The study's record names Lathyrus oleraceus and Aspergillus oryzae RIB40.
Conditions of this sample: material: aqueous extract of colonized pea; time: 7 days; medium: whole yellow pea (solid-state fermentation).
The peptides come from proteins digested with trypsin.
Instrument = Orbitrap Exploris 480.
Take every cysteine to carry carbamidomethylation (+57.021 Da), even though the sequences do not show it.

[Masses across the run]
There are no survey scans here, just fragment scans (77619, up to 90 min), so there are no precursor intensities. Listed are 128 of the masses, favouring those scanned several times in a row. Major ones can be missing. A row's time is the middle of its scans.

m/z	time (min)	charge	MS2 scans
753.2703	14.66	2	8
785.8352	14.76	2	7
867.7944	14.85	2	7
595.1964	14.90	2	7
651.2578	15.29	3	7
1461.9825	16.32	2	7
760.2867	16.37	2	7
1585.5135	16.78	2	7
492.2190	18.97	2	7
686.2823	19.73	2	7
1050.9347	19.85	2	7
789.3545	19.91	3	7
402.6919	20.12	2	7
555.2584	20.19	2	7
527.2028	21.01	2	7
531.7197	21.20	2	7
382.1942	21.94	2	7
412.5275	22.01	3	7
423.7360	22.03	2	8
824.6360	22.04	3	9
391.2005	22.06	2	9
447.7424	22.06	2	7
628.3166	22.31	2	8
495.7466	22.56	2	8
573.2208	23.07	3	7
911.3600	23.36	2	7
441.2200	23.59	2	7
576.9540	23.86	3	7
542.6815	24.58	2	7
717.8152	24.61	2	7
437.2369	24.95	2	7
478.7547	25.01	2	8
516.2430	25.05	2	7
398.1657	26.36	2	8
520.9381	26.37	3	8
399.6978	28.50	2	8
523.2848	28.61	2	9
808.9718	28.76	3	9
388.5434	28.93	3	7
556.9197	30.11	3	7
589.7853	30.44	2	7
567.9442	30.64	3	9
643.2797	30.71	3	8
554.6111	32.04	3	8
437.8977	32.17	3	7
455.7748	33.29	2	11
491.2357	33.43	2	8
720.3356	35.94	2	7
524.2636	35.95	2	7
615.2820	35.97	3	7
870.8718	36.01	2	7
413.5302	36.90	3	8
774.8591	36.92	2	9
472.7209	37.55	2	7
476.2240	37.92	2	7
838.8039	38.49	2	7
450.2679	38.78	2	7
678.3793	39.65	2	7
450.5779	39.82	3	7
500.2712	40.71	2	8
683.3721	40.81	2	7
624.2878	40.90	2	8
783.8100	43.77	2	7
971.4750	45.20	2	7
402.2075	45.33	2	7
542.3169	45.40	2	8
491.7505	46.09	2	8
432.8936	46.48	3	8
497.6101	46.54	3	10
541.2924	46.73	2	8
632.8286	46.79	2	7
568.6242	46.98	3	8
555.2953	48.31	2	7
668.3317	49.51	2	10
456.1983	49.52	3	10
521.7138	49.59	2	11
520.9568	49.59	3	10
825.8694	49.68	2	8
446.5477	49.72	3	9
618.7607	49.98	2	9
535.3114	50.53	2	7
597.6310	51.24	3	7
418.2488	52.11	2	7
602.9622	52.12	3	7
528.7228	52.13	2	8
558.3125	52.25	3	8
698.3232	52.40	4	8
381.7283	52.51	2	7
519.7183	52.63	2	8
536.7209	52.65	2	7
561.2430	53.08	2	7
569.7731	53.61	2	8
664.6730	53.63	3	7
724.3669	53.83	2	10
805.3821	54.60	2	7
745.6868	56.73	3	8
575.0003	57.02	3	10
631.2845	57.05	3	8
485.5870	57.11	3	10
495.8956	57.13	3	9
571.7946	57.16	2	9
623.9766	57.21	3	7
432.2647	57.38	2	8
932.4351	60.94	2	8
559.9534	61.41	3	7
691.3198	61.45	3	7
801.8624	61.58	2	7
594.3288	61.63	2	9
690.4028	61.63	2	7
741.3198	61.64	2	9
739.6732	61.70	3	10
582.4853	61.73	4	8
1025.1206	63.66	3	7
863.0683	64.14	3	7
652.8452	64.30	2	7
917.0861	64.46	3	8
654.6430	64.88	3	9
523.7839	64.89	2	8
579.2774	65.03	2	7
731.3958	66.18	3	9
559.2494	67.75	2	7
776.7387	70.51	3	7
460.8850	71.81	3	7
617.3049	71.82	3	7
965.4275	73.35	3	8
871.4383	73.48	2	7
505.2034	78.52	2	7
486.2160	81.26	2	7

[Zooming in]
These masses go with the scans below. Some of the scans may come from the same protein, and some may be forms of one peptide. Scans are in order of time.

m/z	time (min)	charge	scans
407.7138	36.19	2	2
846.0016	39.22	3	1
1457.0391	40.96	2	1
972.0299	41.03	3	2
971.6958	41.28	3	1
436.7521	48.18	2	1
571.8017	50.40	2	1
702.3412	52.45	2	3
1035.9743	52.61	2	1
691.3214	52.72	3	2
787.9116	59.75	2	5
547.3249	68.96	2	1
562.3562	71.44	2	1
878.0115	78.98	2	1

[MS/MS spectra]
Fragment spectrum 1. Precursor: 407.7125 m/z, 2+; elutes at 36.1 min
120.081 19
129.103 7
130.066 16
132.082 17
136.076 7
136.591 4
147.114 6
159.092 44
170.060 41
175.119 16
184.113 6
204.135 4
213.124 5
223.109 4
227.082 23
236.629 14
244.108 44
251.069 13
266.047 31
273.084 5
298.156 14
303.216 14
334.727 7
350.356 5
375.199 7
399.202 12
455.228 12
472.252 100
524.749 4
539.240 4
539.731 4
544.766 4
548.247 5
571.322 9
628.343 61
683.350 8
Explained peaks: 175.119 [y1 +R], 375.199 [y3 +AE], 472.252 [y4 +P], 236.629 [y4++], 571.322 [y5 +V], 628.343 [y6 +G], 244.108 [b2 +WG], 455.228 [y4-NH3], 399.202 [prec-NH3++], 159.092 [imm(W)]
Call: WGVPAER
P(correct): 0.99
From: DNA, SC009 (AO090009000144, Q2UUW6)

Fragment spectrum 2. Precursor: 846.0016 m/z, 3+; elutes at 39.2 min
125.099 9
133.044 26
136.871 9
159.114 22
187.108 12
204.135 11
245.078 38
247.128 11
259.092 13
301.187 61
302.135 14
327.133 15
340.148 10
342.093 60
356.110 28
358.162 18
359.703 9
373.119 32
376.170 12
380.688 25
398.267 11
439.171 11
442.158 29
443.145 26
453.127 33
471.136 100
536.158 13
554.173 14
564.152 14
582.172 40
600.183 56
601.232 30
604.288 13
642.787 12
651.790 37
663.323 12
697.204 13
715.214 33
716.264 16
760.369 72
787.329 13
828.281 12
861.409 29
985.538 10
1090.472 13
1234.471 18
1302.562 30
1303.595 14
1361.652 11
Explained peaks: 204.135 [y2 +GK], 301.187 [y3 +P], 663.323 [y6 +TCT], 760.369 [y7 +P], 380.688 [y7++], 861.409 [y8 +T], 1090.472 [y10 +ND], 1302.562 [y12 +PD], 651.790 [y12++], 187.108 [b2 +SV], 302.135 [b3 +D], 787.329 [b7], 642.787 [y12-H2O++], 159.114 [a2], 327.133 [int. PDN], 373.119 [int. DPC], 442.158 [int. PDND], 601.232 [int. PCDLD], 133.044 [imm(C(cam))]
Call: SVDPCDLDDGCPDNDTPTCTPGK
P(correct): 0.90
From: DNA, SC009 (AO090009000144, Q2UUW6)

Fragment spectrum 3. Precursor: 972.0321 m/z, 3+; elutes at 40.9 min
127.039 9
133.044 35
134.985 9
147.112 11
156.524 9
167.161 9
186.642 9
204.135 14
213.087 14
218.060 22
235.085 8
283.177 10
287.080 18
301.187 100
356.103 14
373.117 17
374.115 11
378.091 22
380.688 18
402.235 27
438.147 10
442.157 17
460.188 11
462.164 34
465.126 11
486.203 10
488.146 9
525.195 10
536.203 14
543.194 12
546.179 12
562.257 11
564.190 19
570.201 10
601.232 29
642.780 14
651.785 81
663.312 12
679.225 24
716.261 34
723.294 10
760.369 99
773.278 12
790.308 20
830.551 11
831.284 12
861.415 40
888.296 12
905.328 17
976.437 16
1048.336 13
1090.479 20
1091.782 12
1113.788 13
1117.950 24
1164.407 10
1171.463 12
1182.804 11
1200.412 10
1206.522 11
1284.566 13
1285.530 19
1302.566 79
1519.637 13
Explained peaks: 147.112 [y1 +K], 204.135 [y2 +G], 301.187 [y3 +P], 402.235 [y4 +T], 562.257 [y5 +C], 663.312 [y6 +T], 760.369 [y7 +P], 380.688 [y7++], 861.415 [y8 +T], 976.437 [y9 +D], 1090.479 [y10 +N], 1302.566 [y12 +PD], 651.785 [y12++], 1519.637 [y14 +GC], 1117.950 [y20++], 218.060 [b2 +GC], 378.091 [b3 +C], 465.126 [b4 +S], 564.190 [b5 +V], 679.225 [b6 +D], 1164.407 [b10], 283.177 [y3-H2O], 1284.566 [y12-H2O], 1285.530 [y12-NH3], 642.780 [y12-H2O++], 723.294 [y13-NH3++], 546.179 [b5-H2O], 213.087 [int. DP], 373.117 [int. DPC], 442.157 [int. PDND], 460.188 [int. TPTC], 462.164 [int. CSVD], 486.203 [int. PCDL], 488.146 [int. DPCD], 601.232 [int. PCDLD], 716.261 [int. PCDLDD], 133.044 [imm(C(cam))]
Call: GCCSVDPCDLDDGCPDNDTPTCTPGK as its M+1 isotope
P(correct): 0.99
From: DNA, SC009 (AO090009000144, Q2UUW6)

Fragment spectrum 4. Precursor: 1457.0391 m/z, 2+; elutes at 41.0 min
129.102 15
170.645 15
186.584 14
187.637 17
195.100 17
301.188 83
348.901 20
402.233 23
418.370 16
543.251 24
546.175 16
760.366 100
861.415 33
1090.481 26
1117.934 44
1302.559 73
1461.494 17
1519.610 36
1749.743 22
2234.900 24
Against scan 2, this peptide measures about 377.08 Da heavier. The peaks in common include scan 2's y3, y7, y8, y10 and y12.
Explained peaks: 301.188 [y3 +PGK], 402.233 [y4 +T], 760.366 [y7 +PTC], 861.415 [y8 +T], 1090.481 [y10 +ND], 1302.559 [y12 +PD], 1519.610 [y14 +GC], 1117.934 [y20++], 129.102 [y1-H2O], 546.175 [b5-H2O]
Call: GCCSVDPCDLDDGCPDNDTPTCTPGK
P(correct): 0.90
From: DNA, SC009 (AO090009000144, Q2UUW6)

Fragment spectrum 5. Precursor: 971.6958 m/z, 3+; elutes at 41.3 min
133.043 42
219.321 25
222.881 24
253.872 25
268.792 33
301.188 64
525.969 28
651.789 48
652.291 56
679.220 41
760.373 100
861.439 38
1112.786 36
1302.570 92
The same neutral mass as scan 4, at another charge and at about the same time. The peaks in common include that scan's y3, y7 and y12.
Explained peaks: 301.188 [y3 +PGK], 760.373 [y7], 1302.570 [y12], 651.789 [y12++], 679.220 [b6], 133.043 [imm(C(cam))], 652.291 [y12++ 13C]
Call: GCCSVDPCDLDDGCPDNDTPTCTPGK
P(correct): 0.60
From: DNA, SC009 (AO090009000144, Q2UUW6), if the peptide is right

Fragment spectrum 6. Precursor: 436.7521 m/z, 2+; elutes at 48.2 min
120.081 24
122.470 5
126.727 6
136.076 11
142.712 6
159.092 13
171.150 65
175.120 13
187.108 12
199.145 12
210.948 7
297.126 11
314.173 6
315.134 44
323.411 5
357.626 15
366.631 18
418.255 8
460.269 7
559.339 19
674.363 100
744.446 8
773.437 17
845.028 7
Explained peaks: 175.120 [y1 +R], 460.269 [y3 +WV], 559.339 [y4 +V], 674.363 [y5 +D], 773.437 [y6 +V], 199.145 [b2 +VV], 314.173 [b3 +D], 171.150 [a2], 159.092 [imm(W)]
Call: VVDVWVR
P(correct): 0.99
From: DNA, SC003 (AO090003000220, Q2ULY3)

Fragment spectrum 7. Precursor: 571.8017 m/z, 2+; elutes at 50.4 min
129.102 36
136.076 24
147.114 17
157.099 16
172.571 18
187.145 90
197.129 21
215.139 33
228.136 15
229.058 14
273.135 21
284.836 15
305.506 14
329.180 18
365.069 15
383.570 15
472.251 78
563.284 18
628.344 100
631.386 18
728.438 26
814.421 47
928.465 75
Explained peaks: 472.251 [y4], 628.344 [y6 +GV], 814.421 [y7 +W], 928.465 [y8 +N], 215.139 [b2 +TL], 329.180 [b3 +N], 197.129 [b2-H2O], 187.145 [a2], 563.284 [prec-NH3++], 129.102 [int. GV-CO], 157.099 [int. GV], 228.136 [int. LN]
Call: TLNWGVPAER
P(correct): 0.85
From: DNA, SC009 (AO090009000144, Q2UUW6)

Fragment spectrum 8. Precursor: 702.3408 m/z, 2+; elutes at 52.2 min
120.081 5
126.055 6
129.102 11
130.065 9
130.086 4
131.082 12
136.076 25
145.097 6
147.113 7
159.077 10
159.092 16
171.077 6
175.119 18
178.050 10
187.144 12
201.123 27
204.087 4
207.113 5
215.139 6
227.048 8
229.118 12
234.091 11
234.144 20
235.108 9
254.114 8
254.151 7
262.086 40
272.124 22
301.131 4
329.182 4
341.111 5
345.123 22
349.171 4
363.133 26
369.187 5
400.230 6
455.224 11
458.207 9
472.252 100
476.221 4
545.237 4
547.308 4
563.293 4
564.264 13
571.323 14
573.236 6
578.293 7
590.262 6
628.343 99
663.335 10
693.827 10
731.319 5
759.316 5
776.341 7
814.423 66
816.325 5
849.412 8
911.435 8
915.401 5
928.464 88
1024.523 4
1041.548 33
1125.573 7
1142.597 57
Against scan 7, the neutral mass is about 261.08 Da heavier. Shared peaks include scan 7's y4, y6, y7 and y8. Moved by the same mass: scan 7's b2 to 476.221 (b4 here), b3 to 590.262 (b5 here).
Explained peaks: 175.119 [y1 +R], 472.252 [y4 +PAE], 571.323 [y5 +V], 628.343 [y6 +G], 814.423 [y7 +W], 928.464 [y8 +N], 1041.548 [y9 +L], 1142.597 [y10 +T], 262.086 [b2 +TC], 363.133 [b3 +T], 476.221 [b4 +L], 590.262 [b5 +N], 776.341 [b6 +W], 455.224 [y4-NH3], 911.435 [y8-NH3], 1024.523 [y9-NH3], 1125.573 [y10-NH3], 563.293 [y10-NH3++], 345.123 [b3-H2O], 458.207 [b4-H2O], 573.236 [b5-NH3], 759.316 [b6-NH3], 915.401 [b8-NH3], 234.091 [a2], 693.827 [prec-NH3++], 187.144 [int. TL-CO], 215.139 [int. TL], 254.151 [int. GVP], 301.131 [int. NW], 329.182 [int. TLN], 159.092 [imm(W)]
Call: TCTLNWGVPAER
P(correct): 0.99
From: DNA, SC009 (AO090009000144, Q2UUW6)

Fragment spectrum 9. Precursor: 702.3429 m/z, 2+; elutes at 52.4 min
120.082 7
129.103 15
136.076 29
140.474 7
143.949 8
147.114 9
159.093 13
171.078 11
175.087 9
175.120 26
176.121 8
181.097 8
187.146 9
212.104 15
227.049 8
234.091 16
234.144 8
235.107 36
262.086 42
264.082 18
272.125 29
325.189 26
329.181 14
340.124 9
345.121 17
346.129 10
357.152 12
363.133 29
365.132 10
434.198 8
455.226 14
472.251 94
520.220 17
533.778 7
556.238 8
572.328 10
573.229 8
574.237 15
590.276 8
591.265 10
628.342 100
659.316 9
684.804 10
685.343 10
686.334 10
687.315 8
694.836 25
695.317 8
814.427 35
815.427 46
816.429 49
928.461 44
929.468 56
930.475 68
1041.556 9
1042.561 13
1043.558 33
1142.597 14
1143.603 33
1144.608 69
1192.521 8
Same precursor as scan 8 and at about the same time. Recurring here: that scan's b3, y1, y4, y6, y7, y8, y9 and y10.
Explained peaks: 175.120 [y1 +R], 472.251 [y4 +PAE], 628.342 [y6 +GV], 814.427 [y7 +W], 928.461 [y8 +N], 1041.556 [y9 +L], 1142.597 [y10 +T], 262.086 [b2 +TC], 363.133 [b3 +T], 455.226 [y4-NH3], 345.121 [b3-H2O], 573.229 [b5-NH3], 234.091 [a2], 325.189 [int. GVPA], 329.181 [int. TLN], 159.093 [imm(W)]
Call: TCTLNWGVPAER
P(correct): 0.99
From: DNA, SC009 (AO090009000144, Q2UUW6)

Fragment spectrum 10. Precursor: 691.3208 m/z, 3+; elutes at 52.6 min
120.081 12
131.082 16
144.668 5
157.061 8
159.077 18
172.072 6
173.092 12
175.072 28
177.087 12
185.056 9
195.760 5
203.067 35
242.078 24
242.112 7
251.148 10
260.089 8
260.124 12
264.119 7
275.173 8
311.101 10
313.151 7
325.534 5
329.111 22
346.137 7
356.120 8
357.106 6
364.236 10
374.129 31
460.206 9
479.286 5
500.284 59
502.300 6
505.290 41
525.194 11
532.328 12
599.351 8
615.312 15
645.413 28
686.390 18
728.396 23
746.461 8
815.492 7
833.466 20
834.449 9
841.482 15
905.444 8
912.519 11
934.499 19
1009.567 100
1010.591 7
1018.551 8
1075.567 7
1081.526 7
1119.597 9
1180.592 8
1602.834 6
Explained peaks: 275.173 [y3 +GAK], 500.284 [y5 +PQ], 599.351 [y6 +V], 686.390 [y7 +S], 833.466 [y8 +F], 934.499 [y9 +T], 1081.526 [y10 +M[+15.9949]], 159.077 [b2 +SA], 260.124 [b3 +T], 460.206 [b5 +AE], 242.112 [b3-H2O], 313.151 [b4-H2O], 131.082 [a2], 120.081 [imm(F)]
Call: SATAEWDQTM[+15.9949]TFSVPQGAK as its M+1 isotope
P(correct): 0.95
From: DNA, SC009 (AO090009000144, Q2UUW6)

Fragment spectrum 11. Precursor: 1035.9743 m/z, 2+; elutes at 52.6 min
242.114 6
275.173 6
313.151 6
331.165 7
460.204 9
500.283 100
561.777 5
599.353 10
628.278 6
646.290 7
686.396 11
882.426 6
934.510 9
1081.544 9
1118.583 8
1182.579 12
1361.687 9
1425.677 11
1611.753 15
Explained peaks: 275.173 [y3 +GAK], 500.283 [y5 +PQ], 599.353 [y6 +V], 686.396 [y7 +S], 934.510 [y9 +TF], 1081.544 [y10 +M[+15.9949]], 1182.579 [y11 +T], 1425.677 [y13 +DQ], 1611.753 [y14 +W], 331.165 [b4], 460.204 [b5 +E], 646.290 [b6 +W], 1118.583 [y11-CH4SO], 242.114 [b3-H2O], 313.151 [b4-H2O], 628.278 [b6-H2O]
Call: SATAEWDQTM[+15.9949]TFSVPQGAK
P(correct): 0.99
From: DNA, SC009 (AO090009000144, Q2UUW6)

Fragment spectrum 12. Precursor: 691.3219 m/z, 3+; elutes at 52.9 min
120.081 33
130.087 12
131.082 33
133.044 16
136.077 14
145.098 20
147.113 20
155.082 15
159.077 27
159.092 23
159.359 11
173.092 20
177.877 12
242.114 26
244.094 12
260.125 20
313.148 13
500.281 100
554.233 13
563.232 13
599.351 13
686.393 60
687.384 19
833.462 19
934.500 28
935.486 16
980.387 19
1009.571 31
Explained peaks: 147.113 [y1 +K], 500.281 [y5], 599.351 [y6 +V], 686.393 [y7 +S], 833.462 [y8 +F], 934.500 [y9 +T], 159.077 [b2 +SA], 260.125 [b3 +T], 130.087 [y1-NH3], 242.114 [b3-H2O], 313.148 [b4-H2O], 131.082 [a2], 145.098 [int. AT-CO], 155.082 [int. AT-H2O], 173.092 [int. AT], 244.094 [int. DQ], 120.081 [imm(F)], 159.092 [imm(W)]
Call: SATAEWDQTM[+15.9949]TFSVPQGAK as its M+1 isotope
P(correct): 0.75
Runners-up: SATAEW[+15.9949]DQTMTFSVPQGAK as its M+1 isotope - 0.15
Too few site-determining ions to place the modification firmly.
From: DNA, SC009 (AO090009000144, Q2UUW6)

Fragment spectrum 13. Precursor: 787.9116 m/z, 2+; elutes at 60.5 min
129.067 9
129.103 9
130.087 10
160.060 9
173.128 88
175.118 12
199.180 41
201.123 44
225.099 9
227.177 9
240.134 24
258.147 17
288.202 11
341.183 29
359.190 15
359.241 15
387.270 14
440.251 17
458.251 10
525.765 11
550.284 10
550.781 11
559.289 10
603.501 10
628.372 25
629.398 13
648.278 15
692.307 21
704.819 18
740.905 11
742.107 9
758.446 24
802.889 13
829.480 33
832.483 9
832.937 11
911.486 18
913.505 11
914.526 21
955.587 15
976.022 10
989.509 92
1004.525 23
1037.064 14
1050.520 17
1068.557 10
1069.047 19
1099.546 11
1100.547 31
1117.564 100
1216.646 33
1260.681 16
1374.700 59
Explained peaks: 175.118 [y1 +R], 288.202 [y2 +L], 387.270 [y3 +V], 629.398 [y5 +EI], 758.446 [y6 +E], 829.480 [y7 +A], 989.509 [y8 +C], 1117.564 [y9 +Q], 559.289 [y9++], 1216.646 [y10 +V], 1374.700 [y12 +GT], 201.123 [b2 +TV], 258.147 [b3 +G], 359.190 [b4 +T], 1099.546 [y9-H2O], 1100.547 [y9-NH3], 550.284 [y9-H2O++], 550.781 [y9-NH3++], 240.134 [b3-H2O], 341.183 [b4-H2O], 440.251 [b5-H2O], 173.128 [a2]
Call: TVGTVQCAEEIVLR
P(correct): 0.99
From: DNA, SC009 (AO090009000144, Q2UUW6)

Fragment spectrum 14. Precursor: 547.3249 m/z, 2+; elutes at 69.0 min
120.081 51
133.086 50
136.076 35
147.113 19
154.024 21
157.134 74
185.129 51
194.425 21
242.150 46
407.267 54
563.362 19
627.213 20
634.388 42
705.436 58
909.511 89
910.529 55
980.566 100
Explained peaks: 147.113 [y1 +K], 407.267 [y3 +FL], 563.362 [y5 +GV], 634.388 [y6 +A], 705.436 [y7 +A], 909.511 [y9 +GF], 980.566 [y10 +A], 185.129 [b2 +IA], 242.150 [b3 +G], 157.134 [a2], 120.081 [imm(F)]
Call: IAGFAAGVFLK
P(correct): 0.99
From: DNA, SC003 (AO090003000220, Q2ULY3)

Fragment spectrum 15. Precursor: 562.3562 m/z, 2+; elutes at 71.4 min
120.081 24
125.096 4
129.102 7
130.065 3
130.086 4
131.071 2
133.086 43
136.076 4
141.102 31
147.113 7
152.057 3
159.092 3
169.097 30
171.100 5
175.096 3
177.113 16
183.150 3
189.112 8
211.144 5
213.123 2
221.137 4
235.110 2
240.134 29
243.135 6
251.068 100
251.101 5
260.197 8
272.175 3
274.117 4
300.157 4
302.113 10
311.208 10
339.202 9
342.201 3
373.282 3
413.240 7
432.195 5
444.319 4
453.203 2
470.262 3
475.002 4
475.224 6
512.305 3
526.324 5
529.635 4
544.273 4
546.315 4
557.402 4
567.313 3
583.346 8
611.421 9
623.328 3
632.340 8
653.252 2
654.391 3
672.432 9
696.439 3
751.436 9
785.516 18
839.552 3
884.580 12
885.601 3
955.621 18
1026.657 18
Explained peaks: 147.113 [y1 +K], 260.197 [y2 +I], 373.282 [y3 +I], 444.319 [y4 +A], 557.402 [y5 +L], 672.432 [y6 +D], 785.516 [y7 +L], 884.580 [y8 +V], 955.621 [y9 +A], 1026.657 [y10 +A], 169.097 [b2 +PA], 240.134 [b3 +A], 339.202 [b4 +V], 567.313 [b6 +LD], 751.436 [b8 +LA], 129.102 [y1-H2O], 130.086 [y1-NH3], 141.102 [a2], 311.208 [a4], 300.157 [int. DLA], 342.201 [int. LDL], 413.240 [int. LDLA]
Call: PAAVLDLAIIK
P(correct): 0.99
From: DNA, SC003 (AO090003000220, Q2ULY3)

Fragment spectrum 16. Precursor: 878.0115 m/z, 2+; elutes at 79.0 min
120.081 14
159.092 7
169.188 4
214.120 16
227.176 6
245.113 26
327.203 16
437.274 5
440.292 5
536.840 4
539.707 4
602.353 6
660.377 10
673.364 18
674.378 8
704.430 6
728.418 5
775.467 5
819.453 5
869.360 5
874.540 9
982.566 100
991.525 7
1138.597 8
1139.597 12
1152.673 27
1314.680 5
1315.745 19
Explained peaks: 673.364 [y6], 982.566 [y9 +PLV], 1152.673 [y11 +GI], 1315.745 [y12 +Y], 214.120 [b2 +VN], 327.203 [b3 +I], 440.292 [b4 +L], 660.377 [b6 +YG], 227.176 [int. IL]
Call: VNILYGIPLVPSQVSR
P(correct): 0.90
From: DNA, SC003 (AO090003000220, Q2ULY3)

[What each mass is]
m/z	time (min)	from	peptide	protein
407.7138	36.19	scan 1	WGVPAER	DNA, SC009 (Q2UUW6)
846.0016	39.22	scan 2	SVDPCDLDDGCPDNDTPTCTPGK	DNA, SC009 (Q2UUW6)
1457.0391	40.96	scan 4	GCCSVDPCDLDDGCPDNDTPTCTPGK	DNA, SC009 (Q2UUW6)
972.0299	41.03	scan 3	GCCSVDPCDLDDGCPDNDTPTCTPGK as its M+1 isotope	DNA, SC009 (Q2UUW6)
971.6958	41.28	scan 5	GCCSVDPCDLDDGCPDNDTPTCTPGK (uncertain)	DNA, SC009 (Q2UUW6), if the peptide is right
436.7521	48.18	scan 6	VVDVWVR	DNA, SC003 (Q2ULY3)
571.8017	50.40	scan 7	TLNWGVPAER	DNA, SC009 (Q2UUW6)
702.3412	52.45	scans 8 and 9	TCTLNWGVPAER	DNA, SC009 (Q2UUW6)
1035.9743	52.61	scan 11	SATAEWDQTM[+15.9949]TFSVPQGAK	DNA, SC009 (Q2UUW6)
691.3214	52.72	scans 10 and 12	SATAEWDQTM[+15.9949]TFSVPQGAK as its M+1 isotope	DNA, SC009 (Q2UUW6)
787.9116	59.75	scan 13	TVGTVQCAEEIVLR	DNA, SC009 (Q2UUW6)
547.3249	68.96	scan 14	IAGFAAGVFLK	DNA, SC003 (Q2ULY3)
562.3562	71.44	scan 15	PAAVLDLAIIK	DNA, SC003 (Q2ULY3)
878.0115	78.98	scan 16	VNILYGIPLVPSQVSR	DNA, SC003 (Q2ULY3)

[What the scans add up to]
- Scans 1, 2, 3, 4, 7, 8, 9, 10, 11, 12 and 13: 7 peptides of DNA, SC009 (AO090009000144, Q2UUW6). These scans cover residues 55-80, 107-137 and 178-191 of its 246 residues. Scan 5 may belong here too.
- Scans 6, 14, 15 and 16: 4 peptides of DNA, SC003 (AO090003000220, Q2ULY3). These scans cover residues 31-41, 153-168, 200-210 and 488-494 of its 498 residues.